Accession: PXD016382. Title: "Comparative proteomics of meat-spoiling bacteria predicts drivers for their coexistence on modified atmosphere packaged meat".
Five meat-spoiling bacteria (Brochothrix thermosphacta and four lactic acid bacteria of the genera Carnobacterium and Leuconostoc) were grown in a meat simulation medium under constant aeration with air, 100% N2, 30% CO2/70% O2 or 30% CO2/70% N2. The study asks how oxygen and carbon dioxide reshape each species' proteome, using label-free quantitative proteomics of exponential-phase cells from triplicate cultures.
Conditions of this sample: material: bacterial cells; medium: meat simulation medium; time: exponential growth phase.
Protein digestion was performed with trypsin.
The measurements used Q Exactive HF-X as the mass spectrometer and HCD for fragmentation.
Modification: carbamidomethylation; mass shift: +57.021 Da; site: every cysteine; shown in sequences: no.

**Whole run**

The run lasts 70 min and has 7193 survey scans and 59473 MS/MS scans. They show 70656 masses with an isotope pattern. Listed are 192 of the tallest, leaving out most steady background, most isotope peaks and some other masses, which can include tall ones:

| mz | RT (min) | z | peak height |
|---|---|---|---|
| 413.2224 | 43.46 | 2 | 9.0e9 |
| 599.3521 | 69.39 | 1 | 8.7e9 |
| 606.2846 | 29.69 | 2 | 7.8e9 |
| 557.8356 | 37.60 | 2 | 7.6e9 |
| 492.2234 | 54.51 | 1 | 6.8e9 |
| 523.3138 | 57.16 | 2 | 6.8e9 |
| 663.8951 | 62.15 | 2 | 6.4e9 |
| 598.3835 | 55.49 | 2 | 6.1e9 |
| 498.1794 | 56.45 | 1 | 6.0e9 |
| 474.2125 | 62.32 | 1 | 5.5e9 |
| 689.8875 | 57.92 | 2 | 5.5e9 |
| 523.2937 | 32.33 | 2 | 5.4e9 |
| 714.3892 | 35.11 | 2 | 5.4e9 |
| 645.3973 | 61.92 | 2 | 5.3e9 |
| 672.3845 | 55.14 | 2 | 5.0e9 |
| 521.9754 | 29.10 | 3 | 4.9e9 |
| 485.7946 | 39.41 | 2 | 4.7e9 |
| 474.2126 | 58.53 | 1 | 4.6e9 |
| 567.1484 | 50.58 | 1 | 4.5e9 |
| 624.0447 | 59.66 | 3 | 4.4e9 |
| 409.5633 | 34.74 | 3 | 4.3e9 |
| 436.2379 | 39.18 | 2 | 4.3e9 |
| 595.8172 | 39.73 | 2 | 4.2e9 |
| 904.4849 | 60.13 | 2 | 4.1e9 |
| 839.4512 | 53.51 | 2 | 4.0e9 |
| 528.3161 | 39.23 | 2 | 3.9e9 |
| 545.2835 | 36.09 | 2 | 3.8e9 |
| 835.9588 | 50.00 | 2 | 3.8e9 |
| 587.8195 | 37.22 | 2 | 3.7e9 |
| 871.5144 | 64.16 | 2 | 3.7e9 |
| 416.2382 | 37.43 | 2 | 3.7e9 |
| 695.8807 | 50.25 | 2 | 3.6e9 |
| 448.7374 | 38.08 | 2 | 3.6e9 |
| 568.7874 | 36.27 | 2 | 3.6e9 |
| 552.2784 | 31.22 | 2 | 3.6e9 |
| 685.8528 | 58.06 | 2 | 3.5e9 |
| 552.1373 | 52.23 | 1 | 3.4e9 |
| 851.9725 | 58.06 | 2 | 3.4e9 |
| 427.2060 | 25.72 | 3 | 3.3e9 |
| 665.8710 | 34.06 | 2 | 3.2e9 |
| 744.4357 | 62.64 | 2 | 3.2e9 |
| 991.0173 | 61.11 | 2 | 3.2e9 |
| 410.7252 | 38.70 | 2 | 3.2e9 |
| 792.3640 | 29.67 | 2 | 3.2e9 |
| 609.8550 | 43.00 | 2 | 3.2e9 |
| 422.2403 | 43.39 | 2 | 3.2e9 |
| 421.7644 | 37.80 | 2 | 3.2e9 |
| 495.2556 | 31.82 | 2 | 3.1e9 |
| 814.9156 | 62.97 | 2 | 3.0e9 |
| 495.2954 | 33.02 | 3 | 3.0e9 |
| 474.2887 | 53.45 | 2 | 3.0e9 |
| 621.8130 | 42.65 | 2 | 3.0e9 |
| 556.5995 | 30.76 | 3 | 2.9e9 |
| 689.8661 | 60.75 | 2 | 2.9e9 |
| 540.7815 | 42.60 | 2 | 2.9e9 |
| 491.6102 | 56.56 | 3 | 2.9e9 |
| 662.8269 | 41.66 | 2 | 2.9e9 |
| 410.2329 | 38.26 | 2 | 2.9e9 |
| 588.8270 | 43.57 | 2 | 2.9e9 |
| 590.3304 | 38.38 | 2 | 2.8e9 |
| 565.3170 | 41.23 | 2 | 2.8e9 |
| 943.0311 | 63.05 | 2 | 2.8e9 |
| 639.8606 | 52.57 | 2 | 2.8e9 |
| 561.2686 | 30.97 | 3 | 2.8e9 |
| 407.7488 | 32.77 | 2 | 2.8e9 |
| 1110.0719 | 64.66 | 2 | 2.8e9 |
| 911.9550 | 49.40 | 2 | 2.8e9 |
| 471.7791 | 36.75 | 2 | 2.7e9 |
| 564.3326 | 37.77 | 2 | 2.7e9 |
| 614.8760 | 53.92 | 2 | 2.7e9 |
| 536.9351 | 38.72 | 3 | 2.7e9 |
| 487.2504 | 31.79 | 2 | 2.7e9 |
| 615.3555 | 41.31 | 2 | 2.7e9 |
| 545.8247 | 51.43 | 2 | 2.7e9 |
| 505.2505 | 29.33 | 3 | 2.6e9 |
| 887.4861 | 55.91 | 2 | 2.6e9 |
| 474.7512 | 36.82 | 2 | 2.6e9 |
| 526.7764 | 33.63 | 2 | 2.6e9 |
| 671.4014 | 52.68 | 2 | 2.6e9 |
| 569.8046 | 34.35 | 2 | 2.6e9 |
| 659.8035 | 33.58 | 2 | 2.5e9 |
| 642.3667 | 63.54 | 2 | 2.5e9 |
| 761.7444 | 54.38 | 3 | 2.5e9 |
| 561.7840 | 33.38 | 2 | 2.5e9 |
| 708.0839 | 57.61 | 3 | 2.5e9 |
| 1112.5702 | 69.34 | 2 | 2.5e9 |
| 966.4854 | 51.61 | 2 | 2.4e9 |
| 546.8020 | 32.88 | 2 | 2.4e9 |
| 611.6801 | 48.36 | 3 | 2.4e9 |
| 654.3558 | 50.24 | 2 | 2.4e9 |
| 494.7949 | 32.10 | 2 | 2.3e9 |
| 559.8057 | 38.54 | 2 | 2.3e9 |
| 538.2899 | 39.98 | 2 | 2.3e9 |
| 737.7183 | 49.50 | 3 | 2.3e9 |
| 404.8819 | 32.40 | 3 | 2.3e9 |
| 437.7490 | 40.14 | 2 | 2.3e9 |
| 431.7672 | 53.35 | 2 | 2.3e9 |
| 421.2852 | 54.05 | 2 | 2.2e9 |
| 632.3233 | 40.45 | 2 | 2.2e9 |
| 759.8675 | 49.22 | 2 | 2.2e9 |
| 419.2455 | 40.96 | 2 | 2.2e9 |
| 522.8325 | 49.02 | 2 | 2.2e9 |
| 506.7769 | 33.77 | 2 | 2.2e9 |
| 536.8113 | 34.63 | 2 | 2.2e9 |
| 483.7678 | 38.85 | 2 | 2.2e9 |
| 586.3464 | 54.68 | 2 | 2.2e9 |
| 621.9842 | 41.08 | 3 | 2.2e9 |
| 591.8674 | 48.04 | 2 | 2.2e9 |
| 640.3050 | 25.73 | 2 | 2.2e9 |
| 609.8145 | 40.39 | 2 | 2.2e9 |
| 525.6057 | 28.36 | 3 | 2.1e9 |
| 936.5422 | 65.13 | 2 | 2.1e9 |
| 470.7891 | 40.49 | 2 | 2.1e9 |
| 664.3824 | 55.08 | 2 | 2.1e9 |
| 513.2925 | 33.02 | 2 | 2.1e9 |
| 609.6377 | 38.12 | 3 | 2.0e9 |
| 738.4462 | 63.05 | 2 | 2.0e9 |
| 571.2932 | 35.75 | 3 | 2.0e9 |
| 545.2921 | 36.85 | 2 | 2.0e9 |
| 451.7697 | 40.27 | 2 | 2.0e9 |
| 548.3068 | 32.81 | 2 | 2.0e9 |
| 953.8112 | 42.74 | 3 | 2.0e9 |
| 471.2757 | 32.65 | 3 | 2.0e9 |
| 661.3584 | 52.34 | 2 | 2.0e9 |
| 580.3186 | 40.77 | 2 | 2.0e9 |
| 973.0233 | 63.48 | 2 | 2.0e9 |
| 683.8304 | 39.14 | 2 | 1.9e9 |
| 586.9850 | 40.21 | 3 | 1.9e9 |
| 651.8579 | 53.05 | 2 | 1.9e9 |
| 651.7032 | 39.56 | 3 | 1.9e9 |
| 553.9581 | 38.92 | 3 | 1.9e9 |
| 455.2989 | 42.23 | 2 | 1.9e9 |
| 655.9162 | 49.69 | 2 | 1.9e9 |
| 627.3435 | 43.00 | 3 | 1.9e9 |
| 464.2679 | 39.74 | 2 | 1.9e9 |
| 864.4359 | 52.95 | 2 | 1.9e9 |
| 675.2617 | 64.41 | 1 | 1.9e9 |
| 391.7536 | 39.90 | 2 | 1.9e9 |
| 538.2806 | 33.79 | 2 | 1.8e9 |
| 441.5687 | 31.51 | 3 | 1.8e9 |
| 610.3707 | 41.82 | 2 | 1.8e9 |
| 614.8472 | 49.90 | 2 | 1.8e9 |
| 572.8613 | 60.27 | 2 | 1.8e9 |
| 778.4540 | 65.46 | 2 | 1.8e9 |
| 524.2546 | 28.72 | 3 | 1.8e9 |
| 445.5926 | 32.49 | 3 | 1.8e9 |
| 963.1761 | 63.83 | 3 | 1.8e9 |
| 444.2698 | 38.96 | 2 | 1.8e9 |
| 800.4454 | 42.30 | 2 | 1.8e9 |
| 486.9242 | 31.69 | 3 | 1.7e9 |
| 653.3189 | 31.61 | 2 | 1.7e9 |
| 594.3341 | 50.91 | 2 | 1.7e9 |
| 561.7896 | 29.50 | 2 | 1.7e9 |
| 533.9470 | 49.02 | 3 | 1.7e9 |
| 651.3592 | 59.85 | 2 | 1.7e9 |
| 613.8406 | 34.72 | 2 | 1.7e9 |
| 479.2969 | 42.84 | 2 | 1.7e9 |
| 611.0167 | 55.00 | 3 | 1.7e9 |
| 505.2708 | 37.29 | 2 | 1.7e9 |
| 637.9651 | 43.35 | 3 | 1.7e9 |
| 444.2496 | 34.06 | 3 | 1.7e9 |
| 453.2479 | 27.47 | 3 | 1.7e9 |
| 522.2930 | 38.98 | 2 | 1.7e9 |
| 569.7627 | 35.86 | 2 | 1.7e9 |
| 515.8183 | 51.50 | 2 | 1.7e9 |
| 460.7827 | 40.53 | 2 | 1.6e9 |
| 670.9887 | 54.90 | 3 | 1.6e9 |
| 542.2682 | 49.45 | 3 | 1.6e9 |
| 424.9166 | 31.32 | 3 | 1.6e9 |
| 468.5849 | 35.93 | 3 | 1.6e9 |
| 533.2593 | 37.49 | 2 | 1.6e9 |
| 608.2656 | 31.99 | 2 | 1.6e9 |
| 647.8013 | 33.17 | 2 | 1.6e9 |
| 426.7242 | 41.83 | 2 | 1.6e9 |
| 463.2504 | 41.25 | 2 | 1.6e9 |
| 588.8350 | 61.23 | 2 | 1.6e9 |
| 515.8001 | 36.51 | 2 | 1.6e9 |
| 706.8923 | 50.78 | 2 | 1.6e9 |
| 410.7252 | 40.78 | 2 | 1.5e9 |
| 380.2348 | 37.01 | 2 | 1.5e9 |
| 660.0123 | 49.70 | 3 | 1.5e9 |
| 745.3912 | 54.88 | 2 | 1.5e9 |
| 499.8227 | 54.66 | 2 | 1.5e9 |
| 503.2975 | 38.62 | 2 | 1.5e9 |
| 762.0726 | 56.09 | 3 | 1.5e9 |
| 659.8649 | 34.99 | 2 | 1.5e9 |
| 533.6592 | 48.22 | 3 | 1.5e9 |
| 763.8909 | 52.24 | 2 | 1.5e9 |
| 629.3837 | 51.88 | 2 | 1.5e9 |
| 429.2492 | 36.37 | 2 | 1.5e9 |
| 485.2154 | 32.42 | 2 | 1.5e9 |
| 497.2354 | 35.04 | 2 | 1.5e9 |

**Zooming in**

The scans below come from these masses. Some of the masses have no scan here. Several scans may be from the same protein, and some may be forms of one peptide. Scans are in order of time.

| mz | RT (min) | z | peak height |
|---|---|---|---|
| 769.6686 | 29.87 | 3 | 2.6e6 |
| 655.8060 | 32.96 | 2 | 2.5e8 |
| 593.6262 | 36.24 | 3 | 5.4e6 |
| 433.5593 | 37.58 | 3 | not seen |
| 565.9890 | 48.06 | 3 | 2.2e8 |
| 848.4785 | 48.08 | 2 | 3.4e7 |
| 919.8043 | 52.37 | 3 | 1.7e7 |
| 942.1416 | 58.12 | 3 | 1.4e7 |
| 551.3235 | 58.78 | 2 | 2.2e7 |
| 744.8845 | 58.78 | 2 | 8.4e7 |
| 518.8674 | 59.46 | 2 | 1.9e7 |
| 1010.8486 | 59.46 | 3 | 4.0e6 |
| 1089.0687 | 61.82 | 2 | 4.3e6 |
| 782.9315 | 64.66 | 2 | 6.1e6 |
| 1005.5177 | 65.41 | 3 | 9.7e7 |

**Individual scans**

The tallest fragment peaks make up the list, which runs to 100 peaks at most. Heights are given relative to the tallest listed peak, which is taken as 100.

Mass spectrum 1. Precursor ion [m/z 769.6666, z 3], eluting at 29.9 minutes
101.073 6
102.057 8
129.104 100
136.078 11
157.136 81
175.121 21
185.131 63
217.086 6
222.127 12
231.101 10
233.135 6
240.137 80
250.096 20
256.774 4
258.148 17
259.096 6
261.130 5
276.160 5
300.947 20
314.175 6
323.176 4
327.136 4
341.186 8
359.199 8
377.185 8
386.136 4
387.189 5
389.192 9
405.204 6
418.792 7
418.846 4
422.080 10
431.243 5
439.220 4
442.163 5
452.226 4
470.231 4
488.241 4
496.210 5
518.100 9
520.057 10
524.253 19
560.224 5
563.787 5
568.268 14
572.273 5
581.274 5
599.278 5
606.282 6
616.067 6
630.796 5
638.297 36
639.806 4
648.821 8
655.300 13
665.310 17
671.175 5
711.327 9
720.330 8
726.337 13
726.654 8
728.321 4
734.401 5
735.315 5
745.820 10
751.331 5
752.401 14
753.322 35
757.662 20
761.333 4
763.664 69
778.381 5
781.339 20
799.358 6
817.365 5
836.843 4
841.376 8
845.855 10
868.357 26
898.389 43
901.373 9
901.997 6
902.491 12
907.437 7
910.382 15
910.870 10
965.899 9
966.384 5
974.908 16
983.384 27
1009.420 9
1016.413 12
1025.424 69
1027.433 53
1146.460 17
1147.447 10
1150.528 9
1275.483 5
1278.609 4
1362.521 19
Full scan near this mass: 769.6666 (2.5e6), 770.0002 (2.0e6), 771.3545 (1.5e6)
Interpreted peaks: no ion series assigned
Interpretation: unknown

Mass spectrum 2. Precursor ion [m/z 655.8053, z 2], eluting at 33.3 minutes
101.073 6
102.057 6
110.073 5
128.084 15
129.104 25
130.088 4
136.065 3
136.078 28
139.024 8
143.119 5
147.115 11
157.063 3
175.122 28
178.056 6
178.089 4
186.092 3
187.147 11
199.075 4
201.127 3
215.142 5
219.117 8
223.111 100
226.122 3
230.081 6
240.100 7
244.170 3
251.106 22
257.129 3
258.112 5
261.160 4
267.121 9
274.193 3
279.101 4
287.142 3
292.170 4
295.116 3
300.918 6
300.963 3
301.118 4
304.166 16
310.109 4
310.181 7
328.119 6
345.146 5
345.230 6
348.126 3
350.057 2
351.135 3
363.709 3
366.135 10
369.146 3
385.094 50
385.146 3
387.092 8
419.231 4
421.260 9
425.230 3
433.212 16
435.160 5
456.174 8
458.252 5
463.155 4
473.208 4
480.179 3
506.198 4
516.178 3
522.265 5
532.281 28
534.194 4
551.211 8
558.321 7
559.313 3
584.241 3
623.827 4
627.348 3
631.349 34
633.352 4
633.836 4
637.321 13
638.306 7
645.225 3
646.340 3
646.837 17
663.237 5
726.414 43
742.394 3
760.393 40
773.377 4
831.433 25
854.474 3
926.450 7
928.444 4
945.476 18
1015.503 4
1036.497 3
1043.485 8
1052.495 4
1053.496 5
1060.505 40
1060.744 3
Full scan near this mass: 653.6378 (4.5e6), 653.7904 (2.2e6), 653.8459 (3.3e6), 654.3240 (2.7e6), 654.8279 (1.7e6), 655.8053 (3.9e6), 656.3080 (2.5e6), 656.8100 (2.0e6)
Interpreted peaks: 175.122 (y1), 304.166 (y2), 433.212 (y3), 532.281 (y4), 631.349 (y5), 760.393 (y6), 831.433 (y7), 945.476 (y8), 1060.505 (y9), 251.106 (b2), 366.135 (b3), 480.179 (b4), 287.142 (y2-17), 928.444 (y8-17), 1043.485 (y9-17), 348.126 (b3-18), 463.155 (b4-17), 534.194 (b5-17), 663.237 (b6-17), 223.111 (a2), 186.092 (NA internal), 230.081 (DN internal), 279.101 (YD internal), 301.118 (DNA internal), 102.057 (Imm-E), 136.078 (Imm-Y)
Interpretation: SYDNAEVVEER (confidence 0.99)
Source protein: CTP synthase (pyrG, A0A2R7ZW47)

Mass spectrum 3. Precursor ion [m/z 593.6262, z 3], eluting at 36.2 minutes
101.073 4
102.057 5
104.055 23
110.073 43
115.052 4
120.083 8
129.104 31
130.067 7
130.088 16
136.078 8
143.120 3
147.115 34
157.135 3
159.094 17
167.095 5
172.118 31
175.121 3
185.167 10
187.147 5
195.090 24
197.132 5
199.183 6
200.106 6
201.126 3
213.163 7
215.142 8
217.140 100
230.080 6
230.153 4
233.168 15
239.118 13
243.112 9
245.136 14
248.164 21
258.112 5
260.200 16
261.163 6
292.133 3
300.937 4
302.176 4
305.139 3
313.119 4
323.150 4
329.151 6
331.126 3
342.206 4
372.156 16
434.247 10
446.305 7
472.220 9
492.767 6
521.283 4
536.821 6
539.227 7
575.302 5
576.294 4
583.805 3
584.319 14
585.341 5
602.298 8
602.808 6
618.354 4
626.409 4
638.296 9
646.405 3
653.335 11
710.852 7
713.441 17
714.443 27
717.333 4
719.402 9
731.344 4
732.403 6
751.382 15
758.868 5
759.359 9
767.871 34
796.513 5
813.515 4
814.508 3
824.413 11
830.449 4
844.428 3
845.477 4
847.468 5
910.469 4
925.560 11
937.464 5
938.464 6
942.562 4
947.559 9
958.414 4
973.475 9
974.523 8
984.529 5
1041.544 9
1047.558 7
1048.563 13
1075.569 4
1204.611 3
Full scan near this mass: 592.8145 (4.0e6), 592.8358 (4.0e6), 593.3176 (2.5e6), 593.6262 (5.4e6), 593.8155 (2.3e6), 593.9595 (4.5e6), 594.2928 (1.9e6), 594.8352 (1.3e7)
Interpreted peaks: 147.115 (y1), 260.200 (y2), 446.305 (y4), 618.354 (y6), 719.402 (y7), 847.468 (y8), 984.529 (y9), 492.767 (y9^2), 1041.544 (y10), 521.283 (y10^2), 1204.611 (y11), 602.808 (y11^2), 653.335 (y12^2), 710.852 (y13^2), 767.871 (y14^2), 824.413 (y15^2), 245.136 (b2), 129.104 (y1-18), 130.088 (y1-17), 215.142 (y4-17^2), 758.868 (y14-18^2), 759.359 (y14-17^2), 217.140 (a2), 101.073 (Imm-Q), 104.055 (Imm-M), 110.073 (Imm-H), 136.078 (Imm-Y)
Interpretation: MINDTYGHQTGDSVLK (confidence 0.99)
Source protein: GGDEF domain-containing protein (CKN69_04780, A0A2R8A4D2)
Probable second peptide in the scan: HGQTDVLWTK (2+), giving 195.090 (b2), 248.164 (y2), 323.150 (b3), 434.247 (y3), 539.227 (b5), 638.296 (b6), 646.405 (y5), 751.382 (b7), 937.464 (b8), 1047.558 (y9)

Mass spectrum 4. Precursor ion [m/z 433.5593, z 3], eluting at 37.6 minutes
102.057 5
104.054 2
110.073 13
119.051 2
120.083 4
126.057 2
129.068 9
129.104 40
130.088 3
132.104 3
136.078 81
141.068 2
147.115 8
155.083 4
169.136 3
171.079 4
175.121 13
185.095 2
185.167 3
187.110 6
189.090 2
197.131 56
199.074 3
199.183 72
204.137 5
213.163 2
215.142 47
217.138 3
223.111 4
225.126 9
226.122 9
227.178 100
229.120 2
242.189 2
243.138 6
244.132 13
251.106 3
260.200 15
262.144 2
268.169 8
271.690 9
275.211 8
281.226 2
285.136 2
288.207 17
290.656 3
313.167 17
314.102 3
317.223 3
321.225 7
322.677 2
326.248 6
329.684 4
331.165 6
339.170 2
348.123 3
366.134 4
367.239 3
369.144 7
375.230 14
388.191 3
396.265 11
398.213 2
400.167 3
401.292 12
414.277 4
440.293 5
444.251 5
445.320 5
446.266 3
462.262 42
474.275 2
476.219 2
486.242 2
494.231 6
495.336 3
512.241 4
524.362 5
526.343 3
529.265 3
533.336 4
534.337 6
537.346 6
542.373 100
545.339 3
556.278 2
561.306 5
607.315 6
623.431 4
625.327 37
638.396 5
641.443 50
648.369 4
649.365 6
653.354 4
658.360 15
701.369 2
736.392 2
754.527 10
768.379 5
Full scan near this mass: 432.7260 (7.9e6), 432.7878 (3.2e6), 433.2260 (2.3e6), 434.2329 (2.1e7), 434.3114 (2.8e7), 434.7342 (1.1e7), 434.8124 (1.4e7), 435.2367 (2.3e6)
Interpreted peaks: 175.121 (y1), 474.275 (y4), 561.306 (y5), 658.360 (y6), 329.684 (y6^2), 398.213 (y7^2), 529.265 (y9^2), 225.126 (b2-17), 339.170 (b3-18), 486.242 (b4-18), 102.057 (Imm-E), 110.073 (Imm-H), 120.083 (Imm-F)
Interpretation: QLDFHPSEVAR (confidence 0.90)
Source protein: LacI family transcriptional regulator (CKN69_09885, A0A5F0MZ49)
Probable second peptide in the scan: LLVPGIKK (2+), giving 147.115 (y1), 227.178 (b2), 275.211 (y2), 326.248 (b3), 445.320 (y4), 542.373 (y5), 641.443 (y6), 754.527 (y7)

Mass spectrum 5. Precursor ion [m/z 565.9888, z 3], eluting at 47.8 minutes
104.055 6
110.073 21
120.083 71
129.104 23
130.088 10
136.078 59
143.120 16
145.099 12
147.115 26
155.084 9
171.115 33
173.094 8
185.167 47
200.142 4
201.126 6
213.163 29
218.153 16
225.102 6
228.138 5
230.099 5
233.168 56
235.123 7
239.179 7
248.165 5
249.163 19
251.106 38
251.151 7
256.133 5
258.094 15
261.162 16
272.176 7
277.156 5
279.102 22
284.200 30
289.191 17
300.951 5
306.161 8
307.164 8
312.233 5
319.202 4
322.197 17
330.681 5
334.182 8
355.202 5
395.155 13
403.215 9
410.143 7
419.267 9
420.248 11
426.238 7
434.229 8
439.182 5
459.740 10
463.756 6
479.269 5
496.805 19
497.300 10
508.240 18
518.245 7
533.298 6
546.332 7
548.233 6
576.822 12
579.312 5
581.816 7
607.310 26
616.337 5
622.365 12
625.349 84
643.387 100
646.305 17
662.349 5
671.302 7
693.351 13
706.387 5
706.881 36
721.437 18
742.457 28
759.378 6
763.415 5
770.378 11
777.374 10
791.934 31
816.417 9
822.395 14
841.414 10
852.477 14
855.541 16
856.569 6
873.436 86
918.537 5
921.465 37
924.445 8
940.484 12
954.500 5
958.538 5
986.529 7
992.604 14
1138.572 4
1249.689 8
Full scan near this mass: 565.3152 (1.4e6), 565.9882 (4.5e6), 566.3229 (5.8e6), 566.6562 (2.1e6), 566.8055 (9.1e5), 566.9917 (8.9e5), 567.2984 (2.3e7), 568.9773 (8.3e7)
Interpreted peaks: 147.115 (y1), 218.153 (y2), 289.191 (y3), 145.099 (y3^2), 546.332 (y6), 643.387 (y7), 322.197 (y7^2), 742.457 (y8), 855.541 (y9), 992.604 (y10), 496.805 (y10^2), 576.822 (y11^2), 1249.689 (y12), 625.349 (y12^2), 706.881 (y13^2), 791.934 (y15^2), 171.115 (b2), 284.200 (b3), 841.414 (b7), 954.500 (b8), 129.104 (y1-18), 130.088 (y1-17), 200.142 (y2-18), 201.126 (y2-17), 419.267 (y9-18^2), 616.337 (y12-18^2), 143.120 (a2), 155.084 (PG internal), 185.167 (LV-28 internal), 213.163 (LV internal), 230.099 (PC-28 internal), 256.133 (PGT internal), 258.094 (PC internal), 334.182 (GLY internal), 355.202 (VPGT internal), 395.155 (PCH internal), 426.238 (PGTVA internal), 508.240 (PCHL internal), 607.310 (PCHLV internal), 110.073 (Imm-H), 136.078 (Imm-Y)
Interpretation: LGLYPCHLVPGTVAAK (confidence 0.99)
Source protein: CTP synthase (pyrG, A0A2R7ZW47)

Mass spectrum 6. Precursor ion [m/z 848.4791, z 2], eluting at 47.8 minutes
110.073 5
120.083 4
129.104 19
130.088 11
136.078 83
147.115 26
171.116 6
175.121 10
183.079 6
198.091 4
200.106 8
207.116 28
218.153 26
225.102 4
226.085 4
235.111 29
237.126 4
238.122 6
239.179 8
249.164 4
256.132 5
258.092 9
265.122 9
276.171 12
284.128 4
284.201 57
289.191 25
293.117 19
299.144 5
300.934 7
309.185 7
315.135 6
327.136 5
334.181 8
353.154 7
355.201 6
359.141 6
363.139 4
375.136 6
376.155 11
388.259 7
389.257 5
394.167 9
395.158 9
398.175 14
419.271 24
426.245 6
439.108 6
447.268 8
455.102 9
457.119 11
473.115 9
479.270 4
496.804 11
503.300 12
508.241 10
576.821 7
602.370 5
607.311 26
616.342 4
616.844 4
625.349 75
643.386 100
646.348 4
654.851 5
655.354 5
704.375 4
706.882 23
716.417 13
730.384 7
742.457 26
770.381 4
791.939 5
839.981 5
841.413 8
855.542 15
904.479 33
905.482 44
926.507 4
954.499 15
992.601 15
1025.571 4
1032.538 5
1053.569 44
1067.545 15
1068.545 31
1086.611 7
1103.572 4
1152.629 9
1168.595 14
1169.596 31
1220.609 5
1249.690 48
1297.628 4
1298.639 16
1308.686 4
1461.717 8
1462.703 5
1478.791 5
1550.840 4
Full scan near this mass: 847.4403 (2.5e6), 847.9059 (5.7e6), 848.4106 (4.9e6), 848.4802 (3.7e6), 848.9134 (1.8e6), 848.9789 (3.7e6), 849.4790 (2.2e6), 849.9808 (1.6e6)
The same neutral mass as scan 5, at another charge and at about the same time. Shared peaks include that scan's y9, y10, y10^2, y11^2, y12, y12^2, y13^2 and y15^2.
Interpreted peaks: 147.115 (y1), 218.153 (y2), 289.191 (y3), 388.259 (y4), 643.386 (y7), 742.457 (y8), 855.542 (y9), 992.601 (y10), 496.804 (y10^2), 1152.629 (y11), 576.821 (y11^2), 1249.690 (y12), 625.349 (y12^2), 706.882 (y13^2), 791.939 (y15^2), 171.116 (b2), 284.201 (b3), 447.268 (b4), 841.413 (b7), 954.499 (b8), 1053.569 (b9), 1308.686 (b12), 654.851 (b12^2), 1478.791 (b14), 129.104 (y1-18), 130.088 (y1-17), 419.271 (y9-18^2), 616.342 (y12-18^2), 926.507 (a8), 1025.571 (a9), 238.122 (PGT-18 internal), 256.132 (PGT internal), 258.092 (PC internal), 334.181 (GLY internal), 355.201 (VPGT internal), 395.158 (PCH internal), 508.241 (PCHL internal), 607.311 (PCHLV internal), 110.073 (Imm-H), 136.078 (Imm-Y), 616.844 (y12-18^2 13C), 655.354 (b12^2 13C)
Interpretation: LGLYPCHLVPGTVAAK (confidence 0.99)
Source protein: CTP synthase (pyrG, A0A2R7ZW47)
Probable second peptide in the scan: AYYETYGMNVNITR (2+), giving 175.121 (y1), 235.111 (b2), 276.171 (y2), 389.257 (y3), 398.175 (b3), 503.300 (y4), 602.370 (y5), 716.417 (y6), 904.479 (y8), 1067.545 (y9), 1168.595 (y10)

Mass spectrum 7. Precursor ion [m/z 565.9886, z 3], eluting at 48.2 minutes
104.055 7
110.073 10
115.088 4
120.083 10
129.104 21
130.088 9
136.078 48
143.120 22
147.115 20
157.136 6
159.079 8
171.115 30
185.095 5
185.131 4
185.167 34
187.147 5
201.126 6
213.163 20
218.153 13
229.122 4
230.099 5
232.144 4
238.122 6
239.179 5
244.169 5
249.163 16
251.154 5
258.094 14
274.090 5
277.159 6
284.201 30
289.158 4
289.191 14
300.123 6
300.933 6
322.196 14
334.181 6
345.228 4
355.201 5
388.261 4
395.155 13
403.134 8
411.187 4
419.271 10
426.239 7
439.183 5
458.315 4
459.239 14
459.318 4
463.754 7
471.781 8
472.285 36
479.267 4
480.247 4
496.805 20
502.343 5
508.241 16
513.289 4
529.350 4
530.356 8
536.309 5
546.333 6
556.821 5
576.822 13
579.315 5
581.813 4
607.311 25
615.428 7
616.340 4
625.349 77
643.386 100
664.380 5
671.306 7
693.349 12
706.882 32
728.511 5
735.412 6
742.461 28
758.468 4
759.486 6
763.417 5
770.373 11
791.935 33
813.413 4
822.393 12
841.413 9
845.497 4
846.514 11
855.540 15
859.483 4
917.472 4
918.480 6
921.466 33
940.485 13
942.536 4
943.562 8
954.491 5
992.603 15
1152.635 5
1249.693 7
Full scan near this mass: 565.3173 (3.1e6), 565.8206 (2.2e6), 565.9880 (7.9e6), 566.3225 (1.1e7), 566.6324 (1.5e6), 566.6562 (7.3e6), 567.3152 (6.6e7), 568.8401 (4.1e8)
The same neutral mass as scan 6, at another charge and at about the same time. The peaks in common include that scan's y10, y10^2, y11, y11^2, y12, y12^2, y13^2 and y15^2.
Interpreted peaks: 147.115 (y1), 218.153 (y2), 289.191 (y3), 388.261 (y4), 546.333 (y6), 643.386 (y7), 322.196 (y7^2), 742.461 (y8), 855.540 (y9), 992.603 (y10), 496.805 (y10^2), 1152.635 (y11), 576.822 (y11^2), 1249.693 (y12), 625.349 (y12^2), 706.882 (y13^2), 763.417 (y14^2), 791.935 (y15^2), 171.115 (b2), 284.201 (b3), 841.413 (b7), 129.104 (y1-18), 130.088 (y1-17), 201.126 (y2-17), 472.285 (y5-17), 419.271 (y9-18^2), 616.340 (y12-18^2), 143.120 (a2), 159.079 (GT internal), 185.167 (LV-28 internal), 213.163 (LV internal), 230.099 (PC-28 internal), 249.163 (LY-28 internal), 251.154 (HL internal), 258.094 (PC internal), 277.159 (LY internal), 334.181 (GLY internal), 355.201 (VPGT internal), 395.155 (PCH internal), 411.187 (CHL internal), 426.239 (PGTVA internal), 508.241 (PCHL internal), 607.311 (PCHLV internal), 110.073 (Imm-H), 136.078 (Imm-Y)
Interpretation: LGLYPCHLVPGTVAAK (confidence 0.99)
Source protein: CTP synthase (pyrG, A0A2R7ZW47)

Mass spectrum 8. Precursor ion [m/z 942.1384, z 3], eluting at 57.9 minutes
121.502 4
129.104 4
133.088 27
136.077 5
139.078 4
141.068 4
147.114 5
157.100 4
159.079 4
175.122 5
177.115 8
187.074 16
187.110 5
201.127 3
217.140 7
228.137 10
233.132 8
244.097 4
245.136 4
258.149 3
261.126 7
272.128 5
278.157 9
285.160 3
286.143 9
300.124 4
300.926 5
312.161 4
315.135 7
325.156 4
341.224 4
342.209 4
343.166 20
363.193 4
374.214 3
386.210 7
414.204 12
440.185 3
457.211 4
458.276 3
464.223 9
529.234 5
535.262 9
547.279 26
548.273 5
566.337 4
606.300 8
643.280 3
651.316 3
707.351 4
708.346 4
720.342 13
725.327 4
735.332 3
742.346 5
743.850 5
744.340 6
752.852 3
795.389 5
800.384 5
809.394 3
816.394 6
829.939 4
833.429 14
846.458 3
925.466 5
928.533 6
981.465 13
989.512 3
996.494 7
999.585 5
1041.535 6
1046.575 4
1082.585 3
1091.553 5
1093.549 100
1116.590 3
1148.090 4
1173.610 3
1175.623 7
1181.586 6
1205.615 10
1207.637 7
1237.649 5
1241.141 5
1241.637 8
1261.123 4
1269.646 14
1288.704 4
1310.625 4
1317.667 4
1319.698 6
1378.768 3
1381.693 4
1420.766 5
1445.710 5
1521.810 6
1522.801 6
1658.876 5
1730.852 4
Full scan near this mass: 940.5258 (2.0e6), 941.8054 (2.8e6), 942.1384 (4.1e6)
Interpreted peaks: 147.114 (y1), 278.157 (y2), 464.223 (y4), 535.262 (y5), 606.300 (y6), 720.342 (y7), 833.429 (y8), 996.494 (y9), 1093.549 (y10), 547.279 (y10^2), 1420.766 (y13), 1521.810 (y14), 1658.876 (y15), 829.939 (y15^2), 1041.535 (y18^2), 1148.090 (y20^2), 1205.615 (y21^2), 1241.141 (y22^2), 1269.646 (y23^2), 187.074 (b2), 286.143 (b3), 343.166 (b4), 414.204 (b5), 529.234 (b6), 643.280 (b7), 742.346 (b8), 752.852 (b14^2), 809.394 (b15^2), 1730.852 (b16), 129.104 (y1-18), 261.126 (y2-17), 816.394 (y8-17), 1173.610 (y21-64^2), 1261.123 (y23-17^2), 325.156 (b4-18), 725.327 (b8-17), 743.850 (b14-18^2), 744.340 (b14-17^2), 800.384 (b15-18^2), 159.079 (a2), 258.149 (a3), 386.210 (a5), 157.100 (VG internal), 228.137 (LN internal), 244.097 (GAD internal), 272.128 (DVG internal), 374.214 (IPY internal), 136.077 (Imm-Y), 1241.637 (y22^2 13C), 1522.801 (y14 13C)
Interpretation: ADVGADNVM[+15.9949]YIHTTLIPYLNAAGEMK isolated at M+1 (confidence 0.99)
Source protein: CTP synthase (pyrG, A0A2R7ZW47)

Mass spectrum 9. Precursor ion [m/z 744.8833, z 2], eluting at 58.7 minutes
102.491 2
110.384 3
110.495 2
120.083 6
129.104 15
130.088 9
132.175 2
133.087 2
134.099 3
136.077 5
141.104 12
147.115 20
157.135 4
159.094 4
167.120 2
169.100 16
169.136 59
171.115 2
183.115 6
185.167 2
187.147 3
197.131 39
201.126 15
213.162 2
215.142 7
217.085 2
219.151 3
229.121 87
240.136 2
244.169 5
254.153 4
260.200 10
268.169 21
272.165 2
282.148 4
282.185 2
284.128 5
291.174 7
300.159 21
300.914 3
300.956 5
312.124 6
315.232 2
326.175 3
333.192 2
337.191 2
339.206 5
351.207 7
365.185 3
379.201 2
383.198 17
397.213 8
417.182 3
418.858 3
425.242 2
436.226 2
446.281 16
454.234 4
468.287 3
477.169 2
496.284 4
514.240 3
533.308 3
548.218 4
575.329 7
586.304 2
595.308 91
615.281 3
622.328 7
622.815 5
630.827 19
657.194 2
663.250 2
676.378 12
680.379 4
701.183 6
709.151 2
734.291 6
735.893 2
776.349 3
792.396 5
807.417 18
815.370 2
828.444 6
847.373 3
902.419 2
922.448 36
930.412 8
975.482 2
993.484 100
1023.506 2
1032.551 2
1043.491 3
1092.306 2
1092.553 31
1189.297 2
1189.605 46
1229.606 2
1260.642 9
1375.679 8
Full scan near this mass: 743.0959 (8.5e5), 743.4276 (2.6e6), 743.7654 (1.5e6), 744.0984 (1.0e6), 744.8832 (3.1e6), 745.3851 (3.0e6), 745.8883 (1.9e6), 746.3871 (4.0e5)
Interpreted peaks: 147.115 (y1), 260.200 (y2), 446.281 (y3), 575.329 (y4), 676.378 (y5), 807.417 (y6), 922.448 (y7), 993.484 (y8), 1092.553 (y9), 1189.605 (y10), 595.308 (y10^2), 1260.642 (y11), 630.827 (y11^2), 1375.679 (y12), 229.121 (b2), 300.159 (b3), 397.213 (b4), 496.284 (b5), 1043.491 (b10), 129.104 (y1-18), 130.088 (y1-17), 975.482 (y8-18), 586.304 (y10-18^2), 282.148 (b3-18), 379.201 (b4-18), 201.126 (a2), 272.165 (a3), 468.287 (a5), 141.104 (AP-28 internal), 169.100 (AP internal), 169.136 (PV-28 internal), 171.115 (VA internal), 197.131 (PV internal), 268.169 (APV internal), 284.128 (DAP internal), 339.206 (APVA internal), 383.198 (DAPV internal), 417.182 (TEW internal), 477.169 (DMTE internal), 514.240 (PVADM internal), 159.094 (Imm-W)
Interpretation: LDAPVADMTEWIK (confidence 0.99)
Source protein: CTP synthase (pyrG, A0A2R7ZW47)

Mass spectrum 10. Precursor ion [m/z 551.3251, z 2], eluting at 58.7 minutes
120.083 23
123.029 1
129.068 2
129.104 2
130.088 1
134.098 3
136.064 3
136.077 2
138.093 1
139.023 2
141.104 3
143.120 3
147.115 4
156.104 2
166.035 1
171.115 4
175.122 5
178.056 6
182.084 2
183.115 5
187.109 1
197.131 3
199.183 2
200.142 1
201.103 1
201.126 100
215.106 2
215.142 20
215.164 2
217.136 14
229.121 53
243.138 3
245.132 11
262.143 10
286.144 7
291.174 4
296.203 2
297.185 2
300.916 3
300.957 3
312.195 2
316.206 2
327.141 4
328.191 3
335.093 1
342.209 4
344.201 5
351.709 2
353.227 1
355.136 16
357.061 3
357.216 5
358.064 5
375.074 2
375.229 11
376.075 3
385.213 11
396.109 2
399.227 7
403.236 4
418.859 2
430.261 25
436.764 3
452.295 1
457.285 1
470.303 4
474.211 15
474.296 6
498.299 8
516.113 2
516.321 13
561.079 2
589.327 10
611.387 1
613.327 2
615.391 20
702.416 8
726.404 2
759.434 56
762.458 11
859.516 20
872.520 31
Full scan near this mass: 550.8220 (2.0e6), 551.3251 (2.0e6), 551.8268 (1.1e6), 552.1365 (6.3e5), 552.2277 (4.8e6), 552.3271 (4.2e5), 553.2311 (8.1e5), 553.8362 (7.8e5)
Interpreted peaks: 175.122 (y1), 403.236 (y3), 516.321 (y4), 615.391 (y5), 762.458 (y6), 859.516 (y7), 430.261 (y7^2), 243.138 (b2), 215.142 (a2), 312.195 (a3), 344.201 (PFV internal), 457.285 (IPFV internal), 120.083 (Imm-F)
Interpretation: EIPFVLLDR (confidence 0.90)
Source protein: LacI family transcriptional regulator (CKN69_09885, A0A5F0MZ49)
Probable second peptide in the scan: DLLGLDVIDK (2+), giving 147.115 (y1), 229.121 (b2), 262.143 (y2), 342.209 (b3), 375.229 (y3), 399.227 (b4), 474.296 (y4), 589.327 (y5), 702.416 (y6), 759.434 (y7), 872.520 (y8)

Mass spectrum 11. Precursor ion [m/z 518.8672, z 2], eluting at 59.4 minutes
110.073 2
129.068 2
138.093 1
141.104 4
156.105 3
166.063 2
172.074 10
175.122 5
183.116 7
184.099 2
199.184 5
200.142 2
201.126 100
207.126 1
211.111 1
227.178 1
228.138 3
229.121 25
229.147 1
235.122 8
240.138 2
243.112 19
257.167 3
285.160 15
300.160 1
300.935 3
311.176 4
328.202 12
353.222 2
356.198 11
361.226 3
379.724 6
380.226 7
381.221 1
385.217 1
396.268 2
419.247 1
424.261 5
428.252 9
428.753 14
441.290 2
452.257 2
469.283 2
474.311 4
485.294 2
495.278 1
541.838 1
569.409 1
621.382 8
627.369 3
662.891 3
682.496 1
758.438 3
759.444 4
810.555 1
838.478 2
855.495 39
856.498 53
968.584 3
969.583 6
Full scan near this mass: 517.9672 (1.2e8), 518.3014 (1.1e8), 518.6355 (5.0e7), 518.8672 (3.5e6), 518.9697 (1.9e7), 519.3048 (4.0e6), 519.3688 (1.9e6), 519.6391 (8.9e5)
Interpreted peaks: no ion series assigned
Interpretation: none found

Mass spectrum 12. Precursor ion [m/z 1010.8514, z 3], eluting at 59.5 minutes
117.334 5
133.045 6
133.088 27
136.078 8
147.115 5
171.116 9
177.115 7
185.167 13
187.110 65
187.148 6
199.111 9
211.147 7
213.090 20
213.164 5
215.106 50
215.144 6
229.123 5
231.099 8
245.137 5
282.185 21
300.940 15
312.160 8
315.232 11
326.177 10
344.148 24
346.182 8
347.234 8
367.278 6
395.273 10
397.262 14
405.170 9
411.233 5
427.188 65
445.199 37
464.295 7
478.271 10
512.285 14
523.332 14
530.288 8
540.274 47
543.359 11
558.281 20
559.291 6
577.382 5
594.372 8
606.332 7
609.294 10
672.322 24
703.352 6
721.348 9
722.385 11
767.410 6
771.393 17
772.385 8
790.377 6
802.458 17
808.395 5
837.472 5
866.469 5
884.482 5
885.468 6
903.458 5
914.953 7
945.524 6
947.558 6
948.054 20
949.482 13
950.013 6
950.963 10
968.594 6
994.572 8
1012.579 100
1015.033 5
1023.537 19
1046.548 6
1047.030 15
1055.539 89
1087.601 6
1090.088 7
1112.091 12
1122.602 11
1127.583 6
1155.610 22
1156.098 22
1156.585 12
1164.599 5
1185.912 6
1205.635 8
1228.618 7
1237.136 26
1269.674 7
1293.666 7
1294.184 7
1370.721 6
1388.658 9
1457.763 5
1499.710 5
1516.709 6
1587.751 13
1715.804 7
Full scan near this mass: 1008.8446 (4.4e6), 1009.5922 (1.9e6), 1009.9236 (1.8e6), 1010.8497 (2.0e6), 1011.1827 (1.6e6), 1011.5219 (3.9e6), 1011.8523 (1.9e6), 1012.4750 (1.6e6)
Interpreted peaks: 147.115 (y1), 397.262 (y3), 512.285 (y4), 672.322 (y5), 771.393 (y6), 884.482 (y7), 1127.583 (y9), 1388.658 (y11), 1516.709 (y12), 1587.751 (y13), 1715.804 (y14), 914.953 (y15^2), 1055.539 (y18^2), 1112.091 (y19^2), 1155.610 (y20^2), 1237.136 (y21^2), 1293.666 (y22^2), 215.106 (b2), 344.148 (b3), 445.199 (b4), 558.281 (b5), 721.348 (b6), 808.395 (b7), 866.469 (y7-18), 1023.537 (y18-64^2), 1046.548 (y18-18^2), 1047.030 (y18-17^2), 1228.618 (y21-17^2), 427.188 (b4-18), 540.274 (b5-18), 790.377 (b7-18), 903.458 (b8-18), 187.110 (a2), 530.288 (a5), 185.167 (IV-28 internal), 187.148 (TL-28 internal), 211.147 (IP internal), 213.090 (ET-18 internal), 213.164 (IV internal), 215.144 (TL internal), 229.123 (VE internal), 231.099 (ET internal), 282.185 (PLA internal), 395.273 (IPLA internal), 523.332 (PLALQ internal), 594.372 (PLALQA internal), 133.045 (Imm-C(cam)), 136.078 (Imm-Y)
Interpretation: DVETLYSIPLALQAQNM[+15.9949]DQIVCDHLK (confidence 0.99)
Source protein: CTP synthase (pyrG, A0A2R7ZW47)

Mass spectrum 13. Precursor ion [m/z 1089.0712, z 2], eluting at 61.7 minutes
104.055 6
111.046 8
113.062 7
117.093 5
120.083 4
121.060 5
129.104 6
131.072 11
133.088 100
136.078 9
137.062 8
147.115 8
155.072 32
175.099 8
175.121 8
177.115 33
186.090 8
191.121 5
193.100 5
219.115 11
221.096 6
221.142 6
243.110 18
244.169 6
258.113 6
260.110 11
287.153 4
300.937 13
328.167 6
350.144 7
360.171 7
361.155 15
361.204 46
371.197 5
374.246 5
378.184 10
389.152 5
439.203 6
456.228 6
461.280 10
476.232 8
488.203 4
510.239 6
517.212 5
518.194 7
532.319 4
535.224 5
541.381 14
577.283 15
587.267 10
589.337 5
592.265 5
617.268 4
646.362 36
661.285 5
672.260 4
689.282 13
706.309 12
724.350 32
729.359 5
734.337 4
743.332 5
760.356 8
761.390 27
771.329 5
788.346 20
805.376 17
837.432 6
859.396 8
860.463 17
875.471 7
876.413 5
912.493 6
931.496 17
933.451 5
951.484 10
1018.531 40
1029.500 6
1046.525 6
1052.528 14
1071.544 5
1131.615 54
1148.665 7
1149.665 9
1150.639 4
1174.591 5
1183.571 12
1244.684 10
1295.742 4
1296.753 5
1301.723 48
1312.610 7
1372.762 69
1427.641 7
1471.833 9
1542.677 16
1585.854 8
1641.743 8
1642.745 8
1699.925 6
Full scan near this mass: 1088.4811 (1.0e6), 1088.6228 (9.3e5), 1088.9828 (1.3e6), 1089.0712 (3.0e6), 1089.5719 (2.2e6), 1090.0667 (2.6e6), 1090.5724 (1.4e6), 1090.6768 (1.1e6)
Interpreted peaks: 147.115 (y1), 374.246 (y3), 461.280 (y4), 532.319 (y5), 589.337 (y6), 646.362 (y7), 761.390 (y8), 860.463 (y9), 931.496 (y10), 1018.531 (y11), 1131.615 (y12), 1301.723 (y14), 1372.762 (y15), 1471.833 (y16), 1699.925 (y18), 219.115 (b2), 592.265 (b5), 706.309 (b6), 805.376 (b7), 876.413 (b8), 1046.525 (b10), 129.104 (y1-18), 689.282 (b6-17), 788.346 (b7-17), 859.396 (b8-17), 1029.500 (b10-17), 191.121 (a2), 328.167 (NNV internal), 456.228 (QNNV internal), 488.203 (MQNN internal), 104.055 (Imm-M), 120.083 (Imm-F)
Interpretation: AFMQNNVAGILSAVDGGASNLK (confidence 0.99)
Source protein: LacI family transcriptional regulator (CKN69_09885, A0A5F0MZ49)
Probable second peptide in the scan: ANGYEVDDEMTNIFTDWR (2+), giving 175.121 (y1), 186.090 (b2), 243.110 (b3), 361.204 (y2), 476.232 (y3), 535.224 (b5), 577.283 (y4), 724.350 (y5), 837.432 (y6), 951.484 (y7), 1052.528 (y8), 1183.571 (y9), 1312.610 (y10), 1427.641 (y11), 1542.677 (y12), 1641.743 (y13)

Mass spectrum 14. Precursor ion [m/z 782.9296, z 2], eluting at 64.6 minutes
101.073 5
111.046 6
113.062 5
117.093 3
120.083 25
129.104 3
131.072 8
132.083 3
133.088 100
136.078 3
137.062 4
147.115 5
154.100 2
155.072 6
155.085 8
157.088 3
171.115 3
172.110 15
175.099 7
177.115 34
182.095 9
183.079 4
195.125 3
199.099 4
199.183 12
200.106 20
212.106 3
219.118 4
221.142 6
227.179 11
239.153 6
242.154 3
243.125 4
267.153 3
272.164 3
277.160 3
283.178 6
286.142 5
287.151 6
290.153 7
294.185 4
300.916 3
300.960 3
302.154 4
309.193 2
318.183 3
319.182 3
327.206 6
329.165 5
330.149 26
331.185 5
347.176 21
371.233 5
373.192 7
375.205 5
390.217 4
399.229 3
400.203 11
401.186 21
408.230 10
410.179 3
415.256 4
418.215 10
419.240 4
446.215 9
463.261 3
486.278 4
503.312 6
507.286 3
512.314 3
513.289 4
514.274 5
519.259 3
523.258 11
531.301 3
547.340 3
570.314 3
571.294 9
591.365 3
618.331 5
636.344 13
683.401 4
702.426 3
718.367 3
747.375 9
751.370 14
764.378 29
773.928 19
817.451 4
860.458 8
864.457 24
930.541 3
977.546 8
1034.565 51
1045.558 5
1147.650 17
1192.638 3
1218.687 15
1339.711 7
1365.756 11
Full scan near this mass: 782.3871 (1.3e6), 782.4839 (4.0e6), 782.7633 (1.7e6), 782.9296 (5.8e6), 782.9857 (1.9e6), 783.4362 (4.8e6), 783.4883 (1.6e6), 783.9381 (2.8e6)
Interpreted peaks: 147.115 (y1), 294.185 (y2), 408.230 (y3), 523.258 (y4), 636.344 (y5), 751.370 (y6), 864.457 (y7), 977.546 (y8), 1034.565 (y9), 1147.650 (y10), 1218.687 (y11), 1365.756 (y12), 200.106 (b2), 347.176 (b3), 418.215 (b4), 531.301 (b5), 129.104 (y1-18), 277.160 (y2-17), 390.217 (y3-18), 618.331 (y5-18), 182.095 (b2-18), 183.079 (b2-17), 329.165 (b3-18), 330.149 (b3-17), 400.203 (b4-18), 401.186 (b4-17), 513.289 (b5-18), 514.274 (b5-17), 570.314 (b6-18), 571.294 (b6-17), 683.401 (b7-18), 101.073 (a1), 172.110 (a2), 319.182 (a3), 773.928 (parent-18^2), 171.115 (LG internal), 199.183 (IL-28 internal), 227.179 (IL internal), 242.154 (ALG internal), 290.153 (AFA internal), 399.229 (GILD internal), 120.083 (Imm-F)
Interpretation: QAFALGILDIDNFK (confidence 0.99)
Source protein: GGDEF domain-containing protein (CKN69_04780, A0A2R8A4D2)

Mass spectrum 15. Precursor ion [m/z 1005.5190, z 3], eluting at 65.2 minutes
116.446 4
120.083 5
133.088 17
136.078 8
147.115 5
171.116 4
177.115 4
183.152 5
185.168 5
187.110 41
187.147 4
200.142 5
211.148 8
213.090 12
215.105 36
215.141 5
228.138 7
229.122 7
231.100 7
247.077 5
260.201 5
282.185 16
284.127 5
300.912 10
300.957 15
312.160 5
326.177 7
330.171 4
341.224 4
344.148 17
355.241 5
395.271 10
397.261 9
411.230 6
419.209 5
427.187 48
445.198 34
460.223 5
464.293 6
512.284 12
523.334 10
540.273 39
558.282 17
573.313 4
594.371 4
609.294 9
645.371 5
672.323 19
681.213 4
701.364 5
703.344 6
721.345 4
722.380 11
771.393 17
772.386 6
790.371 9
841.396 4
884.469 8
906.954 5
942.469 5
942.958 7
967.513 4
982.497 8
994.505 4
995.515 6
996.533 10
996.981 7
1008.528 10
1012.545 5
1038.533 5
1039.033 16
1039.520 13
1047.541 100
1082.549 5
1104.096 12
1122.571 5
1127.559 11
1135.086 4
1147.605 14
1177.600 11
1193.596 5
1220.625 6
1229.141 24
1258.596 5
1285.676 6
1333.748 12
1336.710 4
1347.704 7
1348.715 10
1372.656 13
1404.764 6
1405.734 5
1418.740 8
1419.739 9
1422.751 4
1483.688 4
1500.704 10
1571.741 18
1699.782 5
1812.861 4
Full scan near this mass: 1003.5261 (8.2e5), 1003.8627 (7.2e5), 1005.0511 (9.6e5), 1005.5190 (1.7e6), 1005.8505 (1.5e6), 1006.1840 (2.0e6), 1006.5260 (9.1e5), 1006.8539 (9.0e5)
Against scan 12, the neutral mass is about 16.00 Da lighter. Shared peaks include scan 12's b6, y1, y3, y4, y5, y6, y7 and y9. Moved by the same mass, divided by the ion's charge: scan 12's y11 to 1372.656, y12 to 1500.704, y13 to 1571.741, y14 to 1699.782, y15^2 to 906.954.
Interpreted peaks: 147.115 (y1), 260.201 (y2), 397.261 (y3), 512.284 (y4), 672.323 (y5), 771.393 (y6), 884.469 (y7), 1012.545 (y8), 1127.559 (y9), 1258.596 (y10), 1372.656 (y11), 1500.704 (y12), 1571.741 (y13), 1699.782 (y14), 1812.861 (y15), 906.954 (y15^2), 942.469 (y16^2), 1047.541 (y18^2), 1104.096 (y19^2), 1147.605 (y20^2), 1229.141 (y21^2), 1285.676 (y22^2), 215.105 (b2), 344.148 (b3), 445.198 (b4), 558.282 (b5), 721.345 (b6), 994.505 (y8-18), 995.515 (y8-17), 1483.688 (y12-17), 841.396 (y14-18^2), 1038.533 (y18-18^2), 1039.033 (y18-17^2), 1220.625 (y21-17^2), 427.187 (b4-18), 540.273 (b5-18), 703.344 (b6-18), 790.371 (b7-18), 187.110 (a2), 183.152 (IP-28 internal), 187.147 (TL-28 internal), 211.148 (IP internal), 213.090 (ET-18 internal), 215.141 (TL internal), 229.122 (VE internal), 231.100 (ET internal), 247.077 (MD internal), 282.185 (PLA internal), 312.160 (VET-18 internal), 330.171 (VET internal), 341.224 (QIV internal), 395.271 (IPLA internal), 523.334 (PLALQ internal), 594.371 (PLALQA internal), 136.078 (Imm-Y)
Interpretation: DVETLYSIPLALQAQNMDQIVCDHLK (confidence 0.99)
Source protein: CTP synthase (pyrG, A0A2R7ZW47)

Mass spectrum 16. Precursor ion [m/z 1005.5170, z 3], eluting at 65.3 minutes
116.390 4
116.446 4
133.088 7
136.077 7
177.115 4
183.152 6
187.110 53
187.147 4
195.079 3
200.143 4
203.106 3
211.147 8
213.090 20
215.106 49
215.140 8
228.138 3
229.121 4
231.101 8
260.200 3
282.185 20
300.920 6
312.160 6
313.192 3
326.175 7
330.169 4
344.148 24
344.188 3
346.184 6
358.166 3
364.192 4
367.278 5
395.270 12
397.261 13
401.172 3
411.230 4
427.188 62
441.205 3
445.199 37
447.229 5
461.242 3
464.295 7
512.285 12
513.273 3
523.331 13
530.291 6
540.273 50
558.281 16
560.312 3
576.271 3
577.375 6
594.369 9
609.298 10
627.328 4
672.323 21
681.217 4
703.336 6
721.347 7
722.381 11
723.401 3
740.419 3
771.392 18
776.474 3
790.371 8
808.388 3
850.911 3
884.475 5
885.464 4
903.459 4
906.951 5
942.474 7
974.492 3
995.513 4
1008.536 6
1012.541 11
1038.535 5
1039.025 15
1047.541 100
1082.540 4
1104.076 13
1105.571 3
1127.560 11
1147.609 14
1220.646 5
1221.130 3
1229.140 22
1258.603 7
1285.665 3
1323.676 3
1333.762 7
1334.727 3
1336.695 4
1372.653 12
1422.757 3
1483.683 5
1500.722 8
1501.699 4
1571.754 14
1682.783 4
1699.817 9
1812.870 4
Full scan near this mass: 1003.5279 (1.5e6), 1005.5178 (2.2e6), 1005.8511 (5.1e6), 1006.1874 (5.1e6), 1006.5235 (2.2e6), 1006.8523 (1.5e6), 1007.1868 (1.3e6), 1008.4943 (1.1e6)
Same precursor as scan 15 and at about the same time. The peaks in common include scan 15's y15, y15^2, y16^2, y18^2, y19^2, y20^2, y21^2 and y22^2.
Interpreted peaks: 260.200 (y2), 397.261 (y3), 512.285 (y4), 672.323 (y5), 771.392 (y6), 884.475 (y7), 1012.541 (y8), 1127.560 (y9), 1258.603 (y10), 1372.653 (y11), 1500.722 (y12), 1571.754 (y13), 1699.817 (y14), 1812.870 (y15), 906.951 (y15^2), 942.474 (y16^2), 1047.541 (y18^2), 1104.076 (y19^2), 1147.609 (y20^2), 1229.140 (y21^2), 1285.665 (y22^2), 215.106 (b2), 344.148 (b3), 445.199 (b4), 558.281 (b5), 721.347 (b6), 808.388 (b7), 995.513 (y8-17), 1483.683 (y12-17), 1682.783 (y14-17), 1038.535 (y18-18^2), 1039.025 (y18-17^2), 427.188 (b4-18), 540.273 (b5-18), 703.336 (b6-18), 790.371 (b7-18), 903.459 (b8-18), 187.110 (a2), 530.291 (a5), 183.152 (IP-28 internal), 187.147 (TL-28 internal), 203.106 (ET-28 internal), 211.147 (IP internal), 213.090 (ET-18 internal), 215.140 (TL internal), 229.121 (VE internal), 231.101 (ET internal), 282.185 (PLA internal), 312.160 (VET-18 internal), 313.192 (ALQ internal), 326.175 (ETL-18 internal), 330.169 (VET internal), 344.188 (ETL internal), 346.184 (LYS-18 internal), 364.192 (LYS internal), 395.270 (IPLA internal), 461.242 (YSIP internal), 523.331 (PLALQ internal), 594.369 (PLALQA internal), 136.077 (Imm-Y)
Interpretation: DVETLYSIPLALQAQNMDQIVCDHLK (confidence 0.99)
Source protein: CTP synthase (pyrG, A0A2R7ZW47)

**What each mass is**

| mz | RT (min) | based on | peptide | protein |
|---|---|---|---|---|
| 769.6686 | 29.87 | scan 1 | not assigned | - |
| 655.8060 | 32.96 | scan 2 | SYDNAEVVEER | pyrG |
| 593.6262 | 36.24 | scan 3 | MINDTYGHQTGDSVLK | GGDEF domain-containing protein (A0A2R8A4D2) |
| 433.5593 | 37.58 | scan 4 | QLDFHPSEVAR | LacI family transcriptional regulator (A0A5F0MZ49) |
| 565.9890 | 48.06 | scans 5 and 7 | LGLYPCHLVPGTVAAK | pyrG |
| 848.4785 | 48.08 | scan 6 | LGLYPCHLVPGTVAAK | pyrG |
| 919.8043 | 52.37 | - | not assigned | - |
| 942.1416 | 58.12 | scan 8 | ADVGADNVM[+15.9949]YIHTTLIPYLNAAGEMK isolated at M+1 | pyrG |
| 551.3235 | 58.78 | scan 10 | EIPFVLLDR | LacI family transcriptional regulator (A0A5F0MZ49) |
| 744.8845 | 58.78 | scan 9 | LDAPVADMTEWIK | pyrG |
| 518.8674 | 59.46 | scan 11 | not assigned | - |
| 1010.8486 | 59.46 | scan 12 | DVETLYSIPLALQAQNM[+15.9949]DQIVCDHLK | pyrG |
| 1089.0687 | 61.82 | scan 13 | AFMQNNVAGILSAVDGGASNLK | LacI family transcriptional regulator (A0A5F0MZ49) |
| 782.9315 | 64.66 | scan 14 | QAFALGILDIDNFK | GGDEF domain-containing protein (A0A2R8A4D2) |
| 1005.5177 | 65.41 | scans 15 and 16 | DVETLYSIPLALQAQNMDQIVCDHLK | pyrG |

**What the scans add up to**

- Scans 2, 5, 6, 7, 8, 9, 12, 15 and 16: 5 peptides of CTP synthase (pyrG, A0A2R7ZW47). These scans cover residues 163-188, 241-279 and 433-459 of its 533 residues.
- Scans 3 and 14: 2 peptides of GGDEF domain-containing protein (CKN69_04780, A0A2R8A4D2). These scans cover residues 245-274 of its 381 residues.
- Scans 4, 10 and 13: 3 peptides of LacI family transcriptional regulator (CKN69_09885, A0A5F0MZ49). These scans cover residues 42-52 and 110-140 of its 326 residues.